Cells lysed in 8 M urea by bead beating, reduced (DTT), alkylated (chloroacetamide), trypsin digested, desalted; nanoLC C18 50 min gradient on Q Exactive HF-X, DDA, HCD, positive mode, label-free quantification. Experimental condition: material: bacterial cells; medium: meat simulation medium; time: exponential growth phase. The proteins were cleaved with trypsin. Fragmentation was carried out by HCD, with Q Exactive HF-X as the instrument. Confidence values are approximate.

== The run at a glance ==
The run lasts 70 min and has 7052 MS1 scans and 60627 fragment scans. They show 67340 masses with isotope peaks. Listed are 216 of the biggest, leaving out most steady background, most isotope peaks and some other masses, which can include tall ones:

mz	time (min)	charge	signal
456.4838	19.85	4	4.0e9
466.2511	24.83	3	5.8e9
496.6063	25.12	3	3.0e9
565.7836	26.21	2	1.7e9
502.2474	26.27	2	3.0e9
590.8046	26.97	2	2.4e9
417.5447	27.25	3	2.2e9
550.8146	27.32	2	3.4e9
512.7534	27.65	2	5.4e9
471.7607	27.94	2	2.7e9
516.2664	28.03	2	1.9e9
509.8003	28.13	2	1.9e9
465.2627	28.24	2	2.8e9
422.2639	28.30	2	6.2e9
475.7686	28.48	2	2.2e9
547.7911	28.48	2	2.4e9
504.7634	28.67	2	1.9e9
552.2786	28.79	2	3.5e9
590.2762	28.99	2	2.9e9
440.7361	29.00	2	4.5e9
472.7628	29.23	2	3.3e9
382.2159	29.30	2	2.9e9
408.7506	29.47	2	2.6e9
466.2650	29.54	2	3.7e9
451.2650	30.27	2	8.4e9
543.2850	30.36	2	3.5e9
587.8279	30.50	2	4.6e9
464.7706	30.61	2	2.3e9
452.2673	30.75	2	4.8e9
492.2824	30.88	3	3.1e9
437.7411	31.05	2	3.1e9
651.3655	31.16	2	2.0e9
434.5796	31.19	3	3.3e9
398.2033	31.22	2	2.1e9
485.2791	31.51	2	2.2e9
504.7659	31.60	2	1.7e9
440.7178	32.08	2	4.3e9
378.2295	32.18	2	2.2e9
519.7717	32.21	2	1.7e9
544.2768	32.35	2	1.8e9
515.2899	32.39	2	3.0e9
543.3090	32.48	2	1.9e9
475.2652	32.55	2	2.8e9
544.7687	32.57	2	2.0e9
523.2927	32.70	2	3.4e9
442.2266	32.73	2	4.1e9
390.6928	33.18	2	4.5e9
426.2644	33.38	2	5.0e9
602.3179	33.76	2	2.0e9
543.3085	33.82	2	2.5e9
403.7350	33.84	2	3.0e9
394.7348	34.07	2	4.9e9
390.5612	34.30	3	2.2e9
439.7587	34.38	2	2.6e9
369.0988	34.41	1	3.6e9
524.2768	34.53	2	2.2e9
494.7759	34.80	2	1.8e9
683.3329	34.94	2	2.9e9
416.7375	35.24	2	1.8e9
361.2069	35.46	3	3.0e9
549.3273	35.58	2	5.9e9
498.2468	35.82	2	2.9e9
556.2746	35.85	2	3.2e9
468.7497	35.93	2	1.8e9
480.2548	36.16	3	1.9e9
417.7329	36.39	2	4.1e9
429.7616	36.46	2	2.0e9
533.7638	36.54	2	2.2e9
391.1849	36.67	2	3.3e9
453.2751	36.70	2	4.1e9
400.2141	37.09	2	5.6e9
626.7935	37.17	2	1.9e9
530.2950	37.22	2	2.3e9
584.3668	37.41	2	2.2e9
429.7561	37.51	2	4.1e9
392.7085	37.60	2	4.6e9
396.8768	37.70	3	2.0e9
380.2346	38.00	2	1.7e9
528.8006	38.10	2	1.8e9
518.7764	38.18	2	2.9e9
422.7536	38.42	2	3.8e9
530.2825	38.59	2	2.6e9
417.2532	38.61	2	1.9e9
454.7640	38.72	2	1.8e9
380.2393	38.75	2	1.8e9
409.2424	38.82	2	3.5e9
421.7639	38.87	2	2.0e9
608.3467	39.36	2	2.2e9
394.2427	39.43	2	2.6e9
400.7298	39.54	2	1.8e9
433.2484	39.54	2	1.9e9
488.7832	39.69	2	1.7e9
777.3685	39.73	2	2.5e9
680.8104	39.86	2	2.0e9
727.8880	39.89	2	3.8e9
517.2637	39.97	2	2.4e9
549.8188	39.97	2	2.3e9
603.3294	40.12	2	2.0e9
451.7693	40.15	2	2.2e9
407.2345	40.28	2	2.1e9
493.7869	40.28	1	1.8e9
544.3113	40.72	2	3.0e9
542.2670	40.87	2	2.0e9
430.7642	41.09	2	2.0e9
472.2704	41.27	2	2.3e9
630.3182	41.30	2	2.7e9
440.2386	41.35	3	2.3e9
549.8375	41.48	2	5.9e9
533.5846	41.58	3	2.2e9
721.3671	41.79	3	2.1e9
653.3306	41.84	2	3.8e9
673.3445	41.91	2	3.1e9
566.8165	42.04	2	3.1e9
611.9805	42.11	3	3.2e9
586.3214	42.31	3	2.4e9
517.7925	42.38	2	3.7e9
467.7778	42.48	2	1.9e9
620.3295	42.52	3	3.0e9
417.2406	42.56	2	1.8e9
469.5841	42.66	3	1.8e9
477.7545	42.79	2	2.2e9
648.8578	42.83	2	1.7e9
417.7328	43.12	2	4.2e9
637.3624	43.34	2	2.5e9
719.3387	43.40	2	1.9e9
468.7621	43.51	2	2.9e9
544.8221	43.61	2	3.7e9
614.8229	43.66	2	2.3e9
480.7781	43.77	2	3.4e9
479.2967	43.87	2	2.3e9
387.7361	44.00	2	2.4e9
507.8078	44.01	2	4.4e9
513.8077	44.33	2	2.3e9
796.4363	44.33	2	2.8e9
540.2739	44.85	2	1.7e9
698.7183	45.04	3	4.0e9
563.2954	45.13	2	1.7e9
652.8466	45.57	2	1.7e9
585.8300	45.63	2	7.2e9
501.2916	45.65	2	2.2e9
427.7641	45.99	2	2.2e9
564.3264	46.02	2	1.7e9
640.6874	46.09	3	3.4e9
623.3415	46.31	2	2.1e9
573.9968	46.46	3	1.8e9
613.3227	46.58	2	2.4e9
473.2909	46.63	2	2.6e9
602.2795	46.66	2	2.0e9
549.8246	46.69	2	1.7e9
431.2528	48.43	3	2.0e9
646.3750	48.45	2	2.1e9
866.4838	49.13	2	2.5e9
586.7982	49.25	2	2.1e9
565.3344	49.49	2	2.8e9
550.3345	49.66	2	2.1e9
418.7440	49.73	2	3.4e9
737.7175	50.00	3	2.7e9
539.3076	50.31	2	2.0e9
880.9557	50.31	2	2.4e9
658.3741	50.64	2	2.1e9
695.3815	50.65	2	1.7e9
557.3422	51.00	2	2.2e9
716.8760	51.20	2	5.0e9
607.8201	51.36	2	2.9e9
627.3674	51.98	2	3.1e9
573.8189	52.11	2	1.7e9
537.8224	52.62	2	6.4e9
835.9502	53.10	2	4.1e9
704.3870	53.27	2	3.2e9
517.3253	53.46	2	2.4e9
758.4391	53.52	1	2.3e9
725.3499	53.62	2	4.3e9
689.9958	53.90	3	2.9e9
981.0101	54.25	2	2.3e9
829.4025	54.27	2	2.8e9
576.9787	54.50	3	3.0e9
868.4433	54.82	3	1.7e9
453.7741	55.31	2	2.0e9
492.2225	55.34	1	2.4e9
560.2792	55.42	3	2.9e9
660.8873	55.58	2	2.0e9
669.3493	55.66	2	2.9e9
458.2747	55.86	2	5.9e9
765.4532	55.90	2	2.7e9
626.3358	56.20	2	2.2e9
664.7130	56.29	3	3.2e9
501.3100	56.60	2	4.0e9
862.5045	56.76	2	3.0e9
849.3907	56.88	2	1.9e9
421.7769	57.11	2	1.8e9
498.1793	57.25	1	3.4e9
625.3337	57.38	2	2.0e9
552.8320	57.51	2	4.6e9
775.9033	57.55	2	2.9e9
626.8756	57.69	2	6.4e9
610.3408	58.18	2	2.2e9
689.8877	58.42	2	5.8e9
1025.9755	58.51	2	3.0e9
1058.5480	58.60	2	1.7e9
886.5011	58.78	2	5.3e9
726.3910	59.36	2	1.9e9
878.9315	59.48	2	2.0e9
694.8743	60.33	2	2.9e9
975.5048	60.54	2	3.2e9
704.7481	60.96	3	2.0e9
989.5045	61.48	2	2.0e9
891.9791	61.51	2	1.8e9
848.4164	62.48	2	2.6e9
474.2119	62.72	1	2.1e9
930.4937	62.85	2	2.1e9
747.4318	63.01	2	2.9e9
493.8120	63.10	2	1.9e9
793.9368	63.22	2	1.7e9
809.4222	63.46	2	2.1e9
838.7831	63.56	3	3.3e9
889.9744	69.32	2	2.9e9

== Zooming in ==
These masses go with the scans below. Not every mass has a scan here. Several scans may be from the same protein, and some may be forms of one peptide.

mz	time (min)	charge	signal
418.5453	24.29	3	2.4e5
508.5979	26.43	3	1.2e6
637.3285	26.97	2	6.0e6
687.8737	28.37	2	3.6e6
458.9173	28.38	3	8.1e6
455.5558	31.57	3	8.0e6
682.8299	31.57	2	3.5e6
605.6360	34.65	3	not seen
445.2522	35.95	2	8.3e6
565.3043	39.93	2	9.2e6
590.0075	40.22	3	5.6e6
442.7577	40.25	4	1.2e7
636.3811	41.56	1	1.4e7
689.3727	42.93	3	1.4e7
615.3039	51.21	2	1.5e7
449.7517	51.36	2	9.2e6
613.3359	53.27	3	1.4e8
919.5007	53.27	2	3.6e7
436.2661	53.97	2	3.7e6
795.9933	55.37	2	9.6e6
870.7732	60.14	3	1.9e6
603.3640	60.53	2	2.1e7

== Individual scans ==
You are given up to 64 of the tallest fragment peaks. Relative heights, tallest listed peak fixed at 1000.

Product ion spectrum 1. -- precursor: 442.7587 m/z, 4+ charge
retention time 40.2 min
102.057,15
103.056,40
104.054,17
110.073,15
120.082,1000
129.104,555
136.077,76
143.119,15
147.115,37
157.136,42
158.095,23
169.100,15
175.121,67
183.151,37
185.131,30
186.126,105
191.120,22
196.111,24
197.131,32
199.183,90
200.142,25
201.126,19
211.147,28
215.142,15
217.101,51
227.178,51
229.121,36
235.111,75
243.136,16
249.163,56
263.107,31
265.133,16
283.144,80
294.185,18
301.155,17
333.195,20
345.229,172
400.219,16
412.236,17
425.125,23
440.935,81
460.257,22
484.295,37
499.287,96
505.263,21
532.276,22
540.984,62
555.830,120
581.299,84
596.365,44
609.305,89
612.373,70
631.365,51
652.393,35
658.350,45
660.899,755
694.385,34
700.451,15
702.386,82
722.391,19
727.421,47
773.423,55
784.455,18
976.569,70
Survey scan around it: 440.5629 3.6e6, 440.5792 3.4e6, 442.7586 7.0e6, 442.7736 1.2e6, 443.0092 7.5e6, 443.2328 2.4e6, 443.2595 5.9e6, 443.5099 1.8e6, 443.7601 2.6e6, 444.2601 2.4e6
Proposed sequence: FDGKPLINRPVADGIR
Estimated probability: 0.99
Runners-up: none close
Source protein: PTS system, fructose-specific IIA component / PTS system, fructose-specific IIB component / PTS system, fructose-specific IIC component (C122C_0427, A0ABM9V2H8)
Ions assigned: 120.082 [immonium F] | 158.095 [y1-NH3] | 175.121 [y1] | 183.151 [internal PL-CO] | 186.126 [internal GK] | 197.131 [internal PV] | 199.183 [internal LI-CO] | 211.147 [internal PL] | 227.178 [internal LI] | 235.111 [a2] | 263.107 [b2] | 301.155 [internal DGK] | 333.195 [y9+++] | 345.229 [y3] | 440.935 [y12+++] | 460.257 [y4] | 499.287 [y9++] | 540.984 [y15+++] | 555.830 [y10++] | 612.373 [y11++] | 660.899 [y12++] | 727.421 [y7]

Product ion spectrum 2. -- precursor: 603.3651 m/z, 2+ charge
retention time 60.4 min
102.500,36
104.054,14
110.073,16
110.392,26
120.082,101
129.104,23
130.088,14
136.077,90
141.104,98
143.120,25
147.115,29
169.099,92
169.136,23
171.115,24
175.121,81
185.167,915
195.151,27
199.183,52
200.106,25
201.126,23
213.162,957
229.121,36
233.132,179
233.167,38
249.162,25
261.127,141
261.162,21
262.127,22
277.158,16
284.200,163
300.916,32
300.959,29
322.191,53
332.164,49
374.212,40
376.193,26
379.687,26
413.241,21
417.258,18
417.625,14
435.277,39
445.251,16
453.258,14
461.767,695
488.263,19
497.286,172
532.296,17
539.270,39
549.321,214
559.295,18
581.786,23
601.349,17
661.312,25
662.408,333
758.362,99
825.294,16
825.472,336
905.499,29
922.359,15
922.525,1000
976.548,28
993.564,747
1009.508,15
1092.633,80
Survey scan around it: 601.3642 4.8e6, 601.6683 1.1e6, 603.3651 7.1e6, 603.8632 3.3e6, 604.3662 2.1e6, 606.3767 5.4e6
Proposed sequence: IVAPYLNLFR
Estimated probability: 0.99
Runners-up: none close
Source protein: YggT family protein (KII88_03760, A0AB35FZ99)
Ions assigned: 120.082 [immonium F] | 136.077 [immonium Y] | 141.104 [internal AP-CO] | 143.120 [internal VA-CO] | 169.099 [internal AP] | 171.115 [internal VA] | 175.121 [y1] | 185.167 [a2] | 195.151 [b2-H2O] | 213.162 [b2] | 233.132 [internal PY-CO] | 233.167 [internal LF-CO] | 249.162 [internal YL-CO] | 261.127 [internal PY] | 261.162 [internal LF] | 277.158 [internal YL] | 284.200 [b3] | 322.191 [y2] | 332.164 [internal APY] | 374.212 [internal PYL] | 413.241 [y6++] | 435.277 [y3] | 445.251 [internal APYL] | 453.258 [y7-NH3++] | 461.767 [y7++] | 497.286 [y8++] | 532.296 [y4-NH3] | 549.321 [y4] | 662.408 [y5] | 825.472 [y6] | 905.499 [y7-NH3] | 922.525 [y7] | 993.564 [y8] | 1092.633 [y9]

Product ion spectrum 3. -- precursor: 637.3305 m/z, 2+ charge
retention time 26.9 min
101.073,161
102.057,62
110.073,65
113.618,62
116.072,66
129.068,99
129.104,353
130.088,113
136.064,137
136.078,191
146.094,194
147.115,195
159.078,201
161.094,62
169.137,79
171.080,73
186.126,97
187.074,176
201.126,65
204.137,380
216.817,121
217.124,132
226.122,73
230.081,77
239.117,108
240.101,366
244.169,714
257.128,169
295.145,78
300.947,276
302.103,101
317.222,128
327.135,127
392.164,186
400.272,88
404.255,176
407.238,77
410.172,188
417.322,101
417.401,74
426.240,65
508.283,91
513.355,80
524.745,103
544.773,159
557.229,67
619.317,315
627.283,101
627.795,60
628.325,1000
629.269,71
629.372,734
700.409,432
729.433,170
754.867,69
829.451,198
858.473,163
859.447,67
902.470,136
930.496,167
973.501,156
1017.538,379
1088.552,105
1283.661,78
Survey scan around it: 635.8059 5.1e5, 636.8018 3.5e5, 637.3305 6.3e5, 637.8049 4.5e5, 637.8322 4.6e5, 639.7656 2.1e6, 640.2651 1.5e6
Proposed sequence: QQSTEAPQSIGK
Estimated probability: 0.99
Runners-up: none close
Source protein: PTS system, fructose-specific IIA component / PTS system, fructose-specific IIB component / PTS system, fructose-specific IIC component (C122C_0427, A0ABM9V2H8)
Ions assigned: 101.073 [a1] | 102.057 [immonium E] | 129.104 [y1-H2O] | 130.088 [y1-NH3] | 147.115 [y1] | 186.126 [y2-H2O] | 201.126 [internal SI] | 204.137 [y2] | 226.122 [internal PQ] | 239.117 [b2-H2O] | 240.101 [b2-NH3] | 257.128 [b2] | 317.222 [y3] | 327.135 [b3-NH3] | 404.255 [y4] | 426.240 [internal PQSI] | 557.229 [b5-NH3] | 627.283 [b6-H2O] | 628.325 [precursor-H2O++] | 629.372 [y6] | 700.409 [y7] | 829.451 [y8] | 930.496 [y9] | 1017.538 [y10]

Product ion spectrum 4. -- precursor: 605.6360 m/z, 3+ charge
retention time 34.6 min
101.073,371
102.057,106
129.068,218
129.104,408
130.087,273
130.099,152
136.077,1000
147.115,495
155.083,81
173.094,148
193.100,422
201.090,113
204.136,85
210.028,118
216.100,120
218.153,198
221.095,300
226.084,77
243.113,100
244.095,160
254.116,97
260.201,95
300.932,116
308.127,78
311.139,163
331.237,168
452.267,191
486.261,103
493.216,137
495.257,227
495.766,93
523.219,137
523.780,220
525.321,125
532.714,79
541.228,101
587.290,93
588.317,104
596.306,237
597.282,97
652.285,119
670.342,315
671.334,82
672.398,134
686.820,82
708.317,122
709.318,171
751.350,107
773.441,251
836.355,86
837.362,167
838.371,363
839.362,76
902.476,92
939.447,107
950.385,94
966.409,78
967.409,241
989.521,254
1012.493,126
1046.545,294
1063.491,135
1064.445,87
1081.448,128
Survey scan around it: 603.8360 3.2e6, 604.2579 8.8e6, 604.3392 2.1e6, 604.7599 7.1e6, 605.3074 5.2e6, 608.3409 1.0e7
Proposed sequence: EAQTTTGLGDGIAM[Oxidation]PHAK as its M+1 isotope
Estimated probability: 0.80
Runners-up: none close
Source protein: PTS system, fructose-specific IIA component / PTS system, fructose-specific IIB component / PTS system, fructose-specific IIC component (C122C_0427, A0ABM9V2H8), if the peptide is right
Ions assigned: 101.073 [immonium Q] | 102.057 [a1] | 129.104 [y1-H2O] | 130.087 [y1-NH3] | 147.115 [y1] | 173.094 [a2] | 201.090 [b2] | 218.153 [y2] | 311.139 [b3-H2O] | 452.267 [y4] | 670.342 [y6] | 1012.493 [y10]

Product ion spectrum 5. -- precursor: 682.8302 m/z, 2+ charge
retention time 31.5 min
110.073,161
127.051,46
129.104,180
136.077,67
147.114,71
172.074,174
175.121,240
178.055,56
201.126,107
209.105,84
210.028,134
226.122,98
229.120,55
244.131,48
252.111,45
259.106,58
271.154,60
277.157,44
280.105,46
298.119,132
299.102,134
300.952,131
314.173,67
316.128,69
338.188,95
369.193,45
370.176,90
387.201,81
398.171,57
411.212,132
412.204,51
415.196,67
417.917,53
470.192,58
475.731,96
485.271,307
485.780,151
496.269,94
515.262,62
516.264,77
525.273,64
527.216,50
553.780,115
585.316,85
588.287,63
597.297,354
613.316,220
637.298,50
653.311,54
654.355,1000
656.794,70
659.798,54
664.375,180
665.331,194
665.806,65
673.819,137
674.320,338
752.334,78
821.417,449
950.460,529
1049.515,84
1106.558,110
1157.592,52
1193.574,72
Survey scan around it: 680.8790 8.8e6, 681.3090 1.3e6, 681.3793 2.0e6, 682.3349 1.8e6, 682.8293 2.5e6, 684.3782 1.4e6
Proposed sequence: GNSGVEHAQFYR
Estimated probability: 0.99
Runners-up: none close
Source protein: Glycosyltransferase (KII88_06705, A0AB35G0J3)
Ions assigned: 110.073 [immonium H] | 136.077 [immonium Y] | 172.074 [b2] | 175.121 [y1] | 201.126 [internal VE-CO] | 209.105 [internal HA] | 226.122 [internal SGV-H2O] | 229.120 [internal VE] | 244.131 [internal SGV] | 259.106 [b3] | 298.119 [b4-H2O] | 299.102 [b4-NH3] | 316.128 [b4] | 338.188 [y2] | 387.201 [a5] | 398.171 [b5-NH3] | 411.212 [y6++] | 415.196 [b5] | 475.731 [y7++] | 516.264 [y8-H2O++] | 525.273 [y8++] | 527.216 [b6-NH3] | 553.780 [y9++] | 588.287 [y10-H2O++] | 597.297 [y10++] | 613.316 [y4] | 673.819 [precursor-H2O++] | 674.320 [precursor-NH3++] | 752.334 [b8] | 821.417 [y6] | 950.460 [y7] | 1049.515 [y8] | 1106.558 [y9] | 1193.574 [y10]

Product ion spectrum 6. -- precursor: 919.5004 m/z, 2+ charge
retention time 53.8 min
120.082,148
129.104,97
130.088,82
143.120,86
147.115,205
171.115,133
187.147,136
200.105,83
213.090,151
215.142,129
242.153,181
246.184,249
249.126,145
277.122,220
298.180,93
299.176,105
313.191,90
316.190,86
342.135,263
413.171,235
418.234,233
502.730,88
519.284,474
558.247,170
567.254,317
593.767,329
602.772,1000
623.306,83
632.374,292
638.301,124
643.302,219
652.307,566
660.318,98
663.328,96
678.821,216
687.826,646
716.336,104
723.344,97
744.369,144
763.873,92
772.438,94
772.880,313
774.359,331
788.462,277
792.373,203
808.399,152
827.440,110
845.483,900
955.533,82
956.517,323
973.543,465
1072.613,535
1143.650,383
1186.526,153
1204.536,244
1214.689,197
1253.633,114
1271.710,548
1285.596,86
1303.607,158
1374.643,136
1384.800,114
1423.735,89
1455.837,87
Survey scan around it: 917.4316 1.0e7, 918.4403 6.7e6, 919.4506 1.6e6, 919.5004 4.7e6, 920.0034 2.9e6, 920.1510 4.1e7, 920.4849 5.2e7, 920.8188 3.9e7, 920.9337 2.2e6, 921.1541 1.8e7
Proposed sequence: TITVAVDTYVTHAVYGK
Estimated probability: 0.90
Runners-up: none close
Source protein: Small ribosomal subunit protein uS17 (rpsQ, A0AB35G0R4)
Ions assigned: 129.104 [y1-H2O] | 130.088 [y1-NH3] | 147.115 [y1] | 187.147 [a2] | 215.142 [b2] | 298.180 [b3-H2O] | 316.190 [b3] | 519.284 [y9++] | 1253.633 [y11] | 1423.735 [y13]

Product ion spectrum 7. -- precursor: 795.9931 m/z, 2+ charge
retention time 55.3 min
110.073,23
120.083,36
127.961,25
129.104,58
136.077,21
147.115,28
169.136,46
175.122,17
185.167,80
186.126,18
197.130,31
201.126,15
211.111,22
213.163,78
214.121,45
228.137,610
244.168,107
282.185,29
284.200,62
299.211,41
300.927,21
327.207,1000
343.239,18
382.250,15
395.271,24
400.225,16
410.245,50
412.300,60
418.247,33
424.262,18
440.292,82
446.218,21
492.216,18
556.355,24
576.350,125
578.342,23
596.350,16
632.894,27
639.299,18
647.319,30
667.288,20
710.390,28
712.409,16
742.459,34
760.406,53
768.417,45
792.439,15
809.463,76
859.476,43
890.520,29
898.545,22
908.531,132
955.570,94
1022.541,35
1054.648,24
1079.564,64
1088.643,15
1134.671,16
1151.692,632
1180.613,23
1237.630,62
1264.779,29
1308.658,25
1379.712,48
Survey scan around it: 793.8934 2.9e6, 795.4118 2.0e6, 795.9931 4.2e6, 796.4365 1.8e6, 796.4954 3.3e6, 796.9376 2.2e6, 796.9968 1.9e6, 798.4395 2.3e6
Proposed sequence: INVIPVGGVSVNVVPK
Estimated probability: 0.99
Runners-up: none close
Source protein: Glycosyltransferase (KII88_06705, A0AB35G0J3)
Ions assigned: 129.104 [y1-H2O] | 147.115 [y1] | 169.136 [internal PV-CO] | 186.126 [internal NV-CO] | 197.130 [internal PV] | 211.111 [b2-NH3] | 214.121 [internal NV] | 228.137 [b2] | 244.168 [y2] | 299.211 [a3] | 327.207 [b3] | 343.239 [y3] | 400.225 [internal VSVN] | 410.245 [internal NVVP] | 412.300 [a4] | 424.262 [internal NVIP] | 440.292 [b4] | 556.355 [y5] | 576.350 [y12++] | 632.894 [y13++] | 742.459 [y7] | 898.545 [y9] | 955.570 [y10] | 1054.648 [y11] | 1134.671 [y12-NH3] | 1151.692 [y12] | 1264.779 [y13]
Likely co-fragmented peptide: IVAAGTGYVLNDGSVR, charge 2, m/z 796.44; its peaks: 175.122 [y1] | 213.163 [b2] | 284.200 [b3] | 418.247 [y4] | 647.319 [y6] | 760.406 [y7] | 859.476 [y8] | 1022.541 [y9] | 1079.564 [y10] | 1180.613 [y11] | 1237.630 [y12] | 1379.712 [y14]

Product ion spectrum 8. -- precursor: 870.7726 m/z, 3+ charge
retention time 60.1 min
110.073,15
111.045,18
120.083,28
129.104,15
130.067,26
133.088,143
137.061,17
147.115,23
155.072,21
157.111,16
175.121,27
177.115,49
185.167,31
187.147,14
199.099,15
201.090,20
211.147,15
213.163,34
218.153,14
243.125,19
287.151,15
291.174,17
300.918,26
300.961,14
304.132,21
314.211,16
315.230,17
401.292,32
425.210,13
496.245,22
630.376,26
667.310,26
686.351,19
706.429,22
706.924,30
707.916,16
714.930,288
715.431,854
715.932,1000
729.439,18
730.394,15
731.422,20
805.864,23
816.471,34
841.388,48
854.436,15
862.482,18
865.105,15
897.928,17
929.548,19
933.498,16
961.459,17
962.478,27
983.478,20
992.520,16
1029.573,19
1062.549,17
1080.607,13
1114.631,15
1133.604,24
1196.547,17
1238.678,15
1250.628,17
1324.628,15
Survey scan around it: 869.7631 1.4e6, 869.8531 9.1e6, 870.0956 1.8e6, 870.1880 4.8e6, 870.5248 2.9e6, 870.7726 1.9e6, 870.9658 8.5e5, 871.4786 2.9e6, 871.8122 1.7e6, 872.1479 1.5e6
Proposed sequence: [Gln->pyro-Glu]-QLAEAMGHVFEHYNALSVGAANVAK
Estimated probability: 0.90
Runners-up: none close
Source protein: Glycosyltransferase (KII88_06705, A0AB35G0J3)
Ions assigned: 110.073 [immonium H] | 120.083 [immonium F] | 129.104 [y1-H2O] | 147.115 [y1] | 218.153 [y2] | 425.210 [b4] | 496.245 [b5] | 630.376 [y7] | 667.310 [b12++] | 729.439 [y8] | 805.864 [b14++] | 816.471 [y9] | 841.388 [b15++] | 865.105 [precursor-NH3+++] | 897.928 [b16++] | 929.548 [y10] | 992.520 [y19++] | 1114.631 [y12] | 1196.547 [b11]

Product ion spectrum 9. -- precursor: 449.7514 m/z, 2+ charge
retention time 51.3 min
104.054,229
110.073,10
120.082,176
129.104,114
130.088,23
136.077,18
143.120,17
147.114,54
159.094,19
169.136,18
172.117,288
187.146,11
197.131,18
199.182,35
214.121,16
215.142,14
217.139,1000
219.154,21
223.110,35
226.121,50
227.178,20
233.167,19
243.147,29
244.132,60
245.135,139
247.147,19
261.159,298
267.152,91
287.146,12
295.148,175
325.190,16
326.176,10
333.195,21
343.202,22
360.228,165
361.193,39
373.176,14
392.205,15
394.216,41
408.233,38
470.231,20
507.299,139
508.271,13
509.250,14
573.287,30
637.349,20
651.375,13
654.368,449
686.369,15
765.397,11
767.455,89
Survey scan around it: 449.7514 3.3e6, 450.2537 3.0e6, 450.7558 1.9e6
Proposed sequence: MIFFVNK
Estimated probability: 0.99
Runners-up: none close
Source protein: Glycosyltransferase (KII88_06705, A0AB35G0J3)
Ions assigned: 104.054 [immonium M] | 120.082 [immonium F] | 129.104 [y1-H2O] | 130.088 [y1-NH3] | 147.114 [y1] | 214.121 [internal VN] | 217.139 [a2] | 219.154 [internal FV-CO] | 243.147 [y2-H2O] | 244.132 [y2-NH3] | 245.135 [b2] | 247.147 [internal FV] | 261.159 [y2] | 267.152 [internal FF-CO] | 295.148 [internal FF] | 343.202 [y3-NH3] | 360.228 [y3] | 361.193 [internal FVN] | 392.205 [b3] | 394.216 [internal FFV] | 408.233 [internal IFF] | 507.299 [y4] | 654.368 [y5] | 767.455 [y6]

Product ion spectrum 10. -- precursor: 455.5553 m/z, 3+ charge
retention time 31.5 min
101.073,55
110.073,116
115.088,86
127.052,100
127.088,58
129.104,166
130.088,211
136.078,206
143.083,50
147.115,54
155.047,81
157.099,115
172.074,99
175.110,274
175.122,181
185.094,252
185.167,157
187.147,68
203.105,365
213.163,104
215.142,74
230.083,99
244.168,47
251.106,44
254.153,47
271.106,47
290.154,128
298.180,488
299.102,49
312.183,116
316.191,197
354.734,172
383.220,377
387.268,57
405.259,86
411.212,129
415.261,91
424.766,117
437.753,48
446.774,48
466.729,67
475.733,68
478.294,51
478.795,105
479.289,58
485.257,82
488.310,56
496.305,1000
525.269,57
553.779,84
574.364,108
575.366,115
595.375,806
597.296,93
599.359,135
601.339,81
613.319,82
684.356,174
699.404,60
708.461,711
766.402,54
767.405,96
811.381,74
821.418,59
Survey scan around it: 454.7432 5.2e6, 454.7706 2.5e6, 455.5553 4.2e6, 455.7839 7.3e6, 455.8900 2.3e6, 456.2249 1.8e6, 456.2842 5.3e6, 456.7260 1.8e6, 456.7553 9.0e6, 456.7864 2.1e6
The same neutral mass as scan 5, in a different charge state and at about the same time. The peaks in common include that scan's y1, y4, y6, y6++, y7++, y8++, y9++ and y10++.
Proposed sequence: GNSGVEHAQFYR
Estimated probability: 0.99
Runners-up: none close
Source protein: Glycosyltransferase (KII88_06705, A0AB35G0J3)
Ions assigned: 101.073 [immonium Q] | 110.073 [immonium H] | 136.078 [immonium Y] | 155.047 [b2-NH3] | 172.074 [b2] | 175.122 [y1] | 299.102 [b4-NH3] | 411.212 [y6++] | 466.729 [y7-H2O++] | 475.733 [y7++] | 485.257 [y3] | 525.269 [y8++] | 553.779 [y9++] | 597.296 [y10++] | 613.319 [y4] | 684.356 [y5] | 821.418 [y6]
Likely co-fragmented peptide: TTLVIAHR, charge 2, m/z 455.78; its peaks: 203.105 [b2] | 312.183 [y2] | 316.191 [b3] | 383.220 [y3] | 415.261 [b4] | 496.305 [y4] | 595.375 [y5] | 708.461 [y6]

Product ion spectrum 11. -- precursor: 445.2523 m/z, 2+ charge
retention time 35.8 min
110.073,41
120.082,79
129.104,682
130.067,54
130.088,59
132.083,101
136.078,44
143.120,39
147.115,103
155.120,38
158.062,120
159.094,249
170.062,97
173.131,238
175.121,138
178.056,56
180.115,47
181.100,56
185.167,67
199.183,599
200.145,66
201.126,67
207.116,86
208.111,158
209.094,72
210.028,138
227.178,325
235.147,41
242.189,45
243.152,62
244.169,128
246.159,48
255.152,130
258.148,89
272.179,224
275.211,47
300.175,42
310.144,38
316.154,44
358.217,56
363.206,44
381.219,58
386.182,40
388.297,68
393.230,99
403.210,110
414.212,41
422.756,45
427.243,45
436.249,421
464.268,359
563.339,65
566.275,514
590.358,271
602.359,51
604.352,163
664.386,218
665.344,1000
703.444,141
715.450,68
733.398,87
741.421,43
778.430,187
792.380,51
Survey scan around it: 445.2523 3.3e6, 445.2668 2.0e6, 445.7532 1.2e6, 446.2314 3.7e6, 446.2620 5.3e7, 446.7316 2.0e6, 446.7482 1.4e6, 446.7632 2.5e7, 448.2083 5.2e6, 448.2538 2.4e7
Proposed sequence: QPTVAFAR
Estimated probability: 0.99
Runners-up: none close
Source protein: PTS system, fructose-specific IIA component / PTS system, fructose-specific IIB component / PTS system, fructose-specific IIC component (C122C_0427, A0ABM9V2H8)
Ions assigned: 120.082 [immonium F] | 175.121 [y1] | 208.111 [b2-H2O] | 209.094 [b2-NH3] | 246.159 [y2] | 310.144 [b3-NH3] | 393.230 [y3] | 436.249 [precursor-H2O++] | 464.268 [y4] | 563.339 [y5] | 664.386 [y6]

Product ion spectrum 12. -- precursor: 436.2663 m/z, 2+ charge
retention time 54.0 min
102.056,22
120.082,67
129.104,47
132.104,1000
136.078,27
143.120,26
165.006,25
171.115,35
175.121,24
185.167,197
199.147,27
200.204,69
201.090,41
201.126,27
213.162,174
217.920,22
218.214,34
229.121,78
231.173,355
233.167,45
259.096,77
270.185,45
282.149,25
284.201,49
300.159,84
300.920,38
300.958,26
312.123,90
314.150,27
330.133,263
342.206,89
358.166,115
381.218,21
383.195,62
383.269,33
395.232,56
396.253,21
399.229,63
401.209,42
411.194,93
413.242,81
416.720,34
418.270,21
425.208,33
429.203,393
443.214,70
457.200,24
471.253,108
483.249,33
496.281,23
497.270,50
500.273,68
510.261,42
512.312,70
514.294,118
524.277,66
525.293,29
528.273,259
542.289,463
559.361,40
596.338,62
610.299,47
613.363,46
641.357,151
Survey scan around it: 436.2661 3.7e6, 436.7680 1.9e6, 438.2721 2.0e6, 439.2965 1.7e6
Proposed sequence: IVEEAVVL
Estimated probability: 0.75
Runners-up: IVEEAVVI (prob. 0.05)
Source protein: Small ribosomal subunit protein uS17 (rpsQ, A0AB35G0R4)
Ions assigned (top candidate): 102.056 [immonium E] | 132.104 [y1] | 143.120 [internal AV-CO] | 171.115 [internal AV] | 185.167 [a2] | 199.147 [internal VV] | 201.090 [internal EA] | 201.126 [internal VE-CO] | 213.162 [b2] | 229.121 [internal VE] | 231.173 [y2] | 259.096 [internal EE] | 270.185 [internal AVV] | 282.149 [internal EAV-H2O] | 300.159 [internal EAV] | 312.123 [internal EEA-H2O] | 330.133 [internal EEA] | 342.206 [b3] | 358.166 [internal VEE] | 383.269 [y4-H2O] | 399.229 [internal EAVV] | 429.203 [internal VEEA] | 471.253 [b4] | 512.312 [y5-H2O] | 514.294 [a5] | 524.277 [b5-H2O] | 542.289 [b5] | 613.363 [a6] | 641.357 [b6]

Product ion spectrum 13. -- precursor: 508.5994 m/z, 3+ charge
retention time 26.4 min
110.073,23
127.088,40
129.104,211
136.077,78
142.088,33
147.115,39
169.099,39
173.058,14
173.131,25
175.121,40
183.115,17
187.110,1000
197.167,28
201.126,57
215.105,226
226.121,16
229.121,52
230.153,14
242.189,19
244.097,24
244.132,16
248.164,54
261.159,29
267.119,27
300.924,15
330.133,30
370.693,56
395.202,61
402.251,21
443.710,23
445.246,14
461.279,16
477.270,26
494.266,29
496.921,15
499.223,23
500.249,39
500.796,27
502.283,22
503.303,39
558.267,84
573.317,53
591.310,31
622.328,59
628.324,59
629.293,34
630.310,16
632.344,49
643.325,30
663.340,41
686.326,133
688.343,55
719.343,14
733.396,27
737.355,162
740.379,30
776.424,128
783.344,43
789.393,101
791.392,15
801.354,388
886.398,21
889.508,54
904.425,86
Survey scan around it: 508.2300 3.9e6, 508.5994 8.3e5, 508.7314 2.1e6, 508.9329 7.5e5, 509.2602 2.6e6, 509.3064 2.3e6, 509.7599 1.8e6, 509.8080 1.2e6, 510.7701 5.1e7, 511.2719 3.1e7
Proposed sequence: RQATGNYTETVQR
Estimated probability: 0.75
Runners-up: none close
Source protein: Glycosyltransferase (KII88_06705, A0AB35G0J3), if the peptide is right
Ions assigned: 136.077 [immonium Y] | 175.121 [y1] | 402.251 [y3] | 503.303 [y4] | 628.324 [b6] | 632.344 [y5] | 733.396 [y6] | 791.392 [b7]
Likely co-fragmented peptide: KIISDTVNK, charge 2, m/z 509.31; its peaks: 147.115 [y1] | 242.189 [b2] | 261.159 [y2] | 461.279 [y4] | 663.340 [y6] | 776.424 [y7] | 889.508 [y8]

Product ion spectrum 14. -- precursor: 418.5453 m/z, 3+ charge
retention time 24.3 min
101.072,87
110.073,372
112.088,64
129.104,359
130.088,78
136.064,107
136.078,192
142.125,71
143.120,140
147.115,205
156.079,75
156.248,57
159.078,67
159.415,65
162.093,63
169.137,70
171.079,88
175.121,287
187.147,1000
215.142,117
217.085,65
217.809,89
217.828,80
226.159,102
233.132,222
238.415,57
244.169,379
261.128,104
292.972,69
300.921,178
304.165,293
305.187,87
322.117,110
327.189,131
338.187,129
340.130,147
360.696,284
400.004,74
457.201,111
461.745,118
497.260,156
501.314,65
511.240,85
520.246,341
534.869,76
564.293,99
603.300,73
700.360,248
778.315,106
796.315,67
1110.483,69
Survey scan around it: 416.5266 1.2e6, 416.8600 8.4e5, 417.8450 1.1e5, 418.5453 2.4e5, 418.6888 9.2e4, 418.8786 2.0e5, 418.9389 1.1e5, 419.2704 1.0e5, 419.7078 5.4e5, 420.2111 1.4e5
Proposed sequence: unassigned

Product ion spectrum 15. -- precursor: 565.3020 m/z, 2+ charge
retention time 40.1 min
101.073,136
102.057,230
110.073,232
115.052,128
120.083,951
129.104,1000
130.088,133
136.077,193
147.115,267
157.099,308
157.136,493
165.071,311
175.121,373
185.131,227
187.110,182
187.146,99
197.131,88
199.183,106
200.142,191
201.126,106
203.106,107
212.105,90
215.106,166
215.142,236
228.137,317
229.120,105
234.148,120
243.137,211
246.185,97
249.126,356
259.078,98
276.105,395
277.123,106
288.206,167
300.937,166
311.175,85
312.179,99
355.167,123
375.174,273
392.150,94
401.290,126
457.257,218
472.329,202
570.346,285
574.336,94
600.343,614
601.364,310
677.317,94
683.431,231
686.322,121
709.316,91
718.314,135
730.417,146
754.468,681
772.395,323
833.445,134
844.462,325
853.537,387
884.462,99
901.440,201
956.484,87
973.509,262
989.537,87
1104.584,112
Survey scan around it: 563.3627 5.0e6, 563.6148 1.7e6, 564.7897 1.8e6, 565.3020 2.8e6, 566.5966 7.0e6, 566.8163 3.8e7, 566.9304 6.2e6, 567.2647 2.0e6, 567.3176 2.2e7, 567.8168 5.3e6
Proposed sequence: GVENEEALIR
Estimated probability: 0.99
Runners-up: none close
Source protein: Glycosyltransferase (KII88_06705, A0AB35G0J3)
Ions assigned: 102.057 [immonium E] | 129.104 [a2] | 157.099 [b2] | 175.121 [y1] | 288.206 [y2] | 401.290 [y3] | 472.329 [y4] | 730.417 [y6] | 844.462 [y7] | 956.484 [y8-NH3] | 973.509 [y8]

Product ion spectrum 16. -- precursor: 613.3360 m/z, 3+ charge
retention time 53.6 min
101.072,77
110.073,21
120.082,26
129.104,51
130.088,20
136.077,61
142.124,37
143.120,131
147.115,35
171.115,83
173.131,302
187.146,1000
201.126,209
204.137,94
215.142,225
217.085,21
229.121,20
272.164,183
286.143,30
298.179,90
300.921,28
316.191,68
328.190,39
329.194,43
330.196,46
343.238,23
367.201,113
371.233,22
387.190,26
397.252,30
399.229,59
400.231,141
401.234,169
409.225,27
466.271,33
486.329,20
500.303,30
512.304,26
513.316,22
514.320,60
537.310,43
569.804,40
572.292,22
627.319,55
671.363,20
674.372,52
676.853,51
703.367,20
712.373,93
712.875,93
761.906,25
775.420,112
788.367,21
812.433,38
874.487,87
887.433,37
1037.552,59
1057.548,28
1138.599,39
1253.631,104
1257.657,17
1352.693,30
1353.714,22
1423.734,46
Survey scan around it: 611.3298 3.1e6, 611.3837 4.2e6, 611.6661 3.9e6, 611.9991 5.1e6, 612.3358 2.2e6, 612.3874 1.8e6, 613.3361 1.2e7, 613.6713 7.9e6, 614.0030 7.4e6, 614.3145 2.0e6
The same neutral mass as scan 6, in a different charge state and at about the same time. Shared peaks include that scan's b2, b3, y1, y11 and y13.
Proposed sequence: TITVAVDTYVTHAVYGK
Estimated probability: 0.99
Runners-up: none close
Source protein: Small ribosomal subunit protein uS17 (rpsQ, A0AB35G0R4)
Ions assigned: 110.073 [immonium H] | 129.104 [y1-H2O] | 130.088 [y1-NH3] | 136.077 [immonium Y] | 143.120 [internal VA-CO] | 147.115 [y1] | 171.115 [internal VA] | 173.131 [internal TV-CO] | 187.146 [a2] | 201.126 [internal TV] | 204.137 [y2] | 215.142 [b2] | 217.085 [internal DT] | 272.164 [internal TVA] | 286.143 [internal AVD] | 298.179 [b3-H2O] | 316.191 [b3] | 367.201 [y3] | 371.233 [internal TVAV] | 387.190 [internal AVDT] | 397.252 [b4-H2O] | 409.225 [internal VTHA] | 466.271 [y4] | 537.310 [y5] | 569.804 [y10++] | 627.319 [y11++] | 674.372 [y6] | 676.853 [y12++] | 703.367 [y13-H2O++] | 712.373 [y13++] | 712.875 [y13++ isotope] | 761.906 [y14++] | 775.420 [y7] | 812.433 [y15++] | 874.487 [y8] | 1037.552 [y9] | 1138.599 [y10] | 1253.631 [y11] | 1352.693 [y12] | 1423.734 [y13]

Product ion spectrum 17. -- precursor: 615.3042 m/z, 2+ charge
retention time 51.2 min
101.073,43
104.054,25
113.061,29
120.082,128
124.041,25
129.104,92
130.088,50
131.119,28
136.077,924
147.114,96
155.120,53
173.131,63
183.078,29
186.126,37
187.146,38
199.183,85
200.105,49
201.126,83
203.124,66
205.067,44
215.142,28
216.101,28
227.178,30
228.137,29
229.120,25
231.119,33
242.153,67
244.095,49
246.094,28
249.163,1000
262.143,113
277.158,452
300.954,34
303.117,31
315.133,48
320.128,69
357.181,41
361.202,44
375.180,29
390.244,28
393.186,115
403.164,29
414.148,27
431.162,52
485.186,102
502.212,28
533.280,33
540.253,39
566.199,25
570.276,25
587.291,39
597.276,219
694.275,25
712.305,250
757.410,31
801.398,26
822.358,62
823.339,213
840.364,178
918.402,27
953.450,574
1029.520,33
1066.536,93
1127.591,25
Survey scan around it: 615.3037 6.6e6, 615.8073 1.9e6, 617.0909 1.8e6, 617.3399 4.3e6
Proposed sequence: YLLQDGFMDK
Estimated probability: 0.99
Runners-up: none close
Source protein: PTS system, fructose-specific IIA component / PTS system, fructose-specific IIB component / PTS system, fructose-specific IIC component (C122C_0427, A0ABM9V2H8)
Ions assigned: 101.073 [immonium Q] | 104.054 [immonium M] | 120.082 [immonium F] | 129.104 [y1-H2O] | 130.088 [y1-NH3] | 136.077 [immonium Y] | 147.114 [y1] | 199.183 [internal LL-CO] | 216.101 [internal QD-CO] | 227.178 [internal LL] | 242.153 [internal LQ] | 244.095 [internal QD] | 249.163 [a2] | 262.143 [y2] | 277.158 [b2] | 320.128 [internal DGF] | 357.181 [internal LQD] | 390.244 [b3] | 393.186 [y3] | 540.253 [y4] | 597.276 [y5] | 712.305 [y6] | 822.358 [y7-H2O] | 823.339 [y7-NH3] | 840.364 [y7] | 953.450 [y8] | 1066.536 [y9]

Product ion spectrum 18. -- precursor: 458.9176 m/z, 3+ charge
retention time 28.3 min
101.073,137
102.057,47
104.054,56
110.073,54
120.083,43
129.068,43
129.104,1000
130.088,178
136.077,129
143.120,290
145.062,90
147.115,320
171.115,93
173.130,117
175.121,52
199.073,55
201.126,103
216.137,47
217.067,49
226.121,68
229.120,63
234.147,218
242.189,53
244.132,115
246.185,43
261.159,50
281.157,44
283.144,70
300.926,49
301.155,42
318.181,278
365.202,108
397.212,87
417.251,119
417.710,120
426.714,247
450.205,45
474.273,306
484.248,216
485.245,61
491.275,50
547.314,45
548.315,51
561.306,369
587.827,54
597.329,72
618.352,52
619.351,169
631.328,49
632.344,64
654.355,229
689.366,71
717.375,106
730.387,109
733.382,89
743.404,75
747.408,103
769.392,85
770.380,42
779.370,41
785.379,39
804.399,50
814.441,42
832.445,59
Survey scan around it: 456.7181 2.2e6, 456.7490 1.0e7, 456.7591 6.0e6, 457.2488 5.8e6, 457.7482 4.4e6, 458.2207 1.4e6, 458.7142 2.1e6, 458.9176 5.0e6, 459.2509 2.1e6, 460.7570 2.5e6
Proposed sequence: IKVETN[Deamidated]GASGVGNK
Estimated probability: 0.98
Runners-up: none close
Source protein: PTS system, fructose-specific IIA component / PTS system, fructose-specific IIB component / PTS system, fructose-specific IIC component (C122C_0427, A0ABM9V2H8)
Ions assigned: 102.057 [immonium E] | 129.104 [y1-H2O] | 130.088 [y1-NH3] | 147.115 [y1] | 242.189 [b2] | 244.132 [y2-NH3] | 261.159 [y2] | 281.157 [y6++] | 301.155 [y3-NH3] | 318.181 [y3] | 417.251 [y4] | 474.273 [y5] | 561.306 [y6] | 631.328 [y13++] | 632.344 [y7] | 689.366 [y8] | 743.404 [b7] | 804.399 [y9] | 814.441 [b8]

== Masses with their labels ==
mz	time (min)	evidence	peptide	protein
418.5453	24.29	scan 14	no label	-
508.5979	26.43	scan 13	RQATGNYTETVQR (uncertain)	Glycosyltransferase (A0AB35G0J3), if the peptide is right
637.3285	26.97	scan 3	QQSTEAPQSIGK	PTS system, fructose-specific IIA component / PTS system, fructose-specific IIB component / PTS system, fructose-specific IIC component (A0ABM9V2H8)
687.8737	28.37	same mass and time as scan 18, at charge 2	IKVETN[Deamidated]GASGVGNK	PTS system, fructose-specific IIA component / PTS system, fructose-specific IIB component / PTS system, fructose-specific IIC component (A0ABM9V2H8)
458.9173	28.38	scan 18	IKVETN[Deamidated]GASGVGNK	PTS system, fructose-specific IIA component / PTS system, fructose-specific IIB component / PTS system, fructose-specific IIC component (A0ABM9V2H8)
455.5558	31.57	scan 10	GNSGVEHAQFYR	Glycosyltransferase (A0AB35G0J3)
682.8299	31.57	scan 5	GNSGVEHAQFYR	Glycosyltransferase (A0AB35G0J3)
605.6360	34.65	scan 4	EAQTTTGLGDGIAM[Oxidation]PHAK as its M+1 isotope (uncertain)	PTS system, fructose-specific IIA component / PTS system, fructose-specific IIB component / PTS system, fructose-specific IIC component (A0ABM9V2H8), if the peptide is right
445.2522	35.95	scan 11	QPTVAFAR	PTS system, fructose-specific IIA component / PTS system, fructose-specific IIB component / PTS system, fructose-specific IIC component (A0ABM9V2H8)
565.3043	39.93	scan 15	GVENEEALIR	Glycosyltransferase (A0AB35G0J3)
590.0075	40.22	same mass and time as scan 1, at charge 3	FDGKPLINRPVADGIR	PTS system, fructose-specific IIA component / PTS system, fructose-specific IIB component / PTS system, fructose-specific IIC component (A0ABM9V2H8)
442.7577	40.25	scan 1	FDGKPLINRPVADGIR	PTS system, fructose-specific IIA component / PTS system, fructose-specific IIB component / PTS system, fructose-specific IIC component (A0ABM9V2H8)
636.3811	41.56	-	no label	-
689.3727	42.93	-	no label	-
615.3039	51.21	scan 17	YLLQDGFMDK	PTS system, fructose-specific IIA component / PTS system, fructose-specific IIB component / PTS system, fructose-specific IIC component (A0ABM9V2H8)
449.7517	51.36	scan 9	MIFFVNK	Glycosyltransferase (A0AB35G0J3)
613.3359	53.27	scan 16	TITVAVDTYVTHAVYGK	rpsQ
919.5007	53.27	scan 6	TITVAVDTYVTHAVYGK	rpsQ
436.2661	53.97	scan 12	IVEEAVVL (I or L uncertain)	rpsQ
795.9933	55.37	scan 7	INVIPVGGVSVNVVPK	Glycosyltransferase (A0AB35G0J3)
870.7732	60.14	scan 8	[Gln->pyro-Glu]-QLAEAMGHVFEHYNALSVGAANVAK	Glycosyltransferase (A0AB35G0J3)
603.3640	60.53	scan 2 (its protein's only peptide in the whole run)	IVAPYLNLFR	YggT family protein (A0AB35FZ99) (rests on one peptide)

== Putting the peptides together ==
- Scans 1, 3, 11, 17 and 18: 5 peptides of PTS system, fructose-specific IIA component / PTS system, fructose-specific IIB component / PTS system, fructose-specific IIC component (C122C_0427, A0ABM9V2H8). These scans cover residues 75-82, 123-132, 196-209, 234-249 and 273-284 of its 639 residues. Scan 4 may belong here too.
- Scans 5, 7, 8, 9, 10 and 15: 5 peptides of Glycosyltransferase (KII88_06705, A0AB35G0J3). These scans cover residues 1-7, 12-23, 198-207, 280-295 and 439-463 of its 482 residues. Scan 13 may belong here too.
- Scans 6, 12 and 16: 2 peptides of Small ribosomal subunit protein uS17 (rpsQ, A0AB35G0R4). These scans cover residues 23-39 and 81-88 of its 88 residues.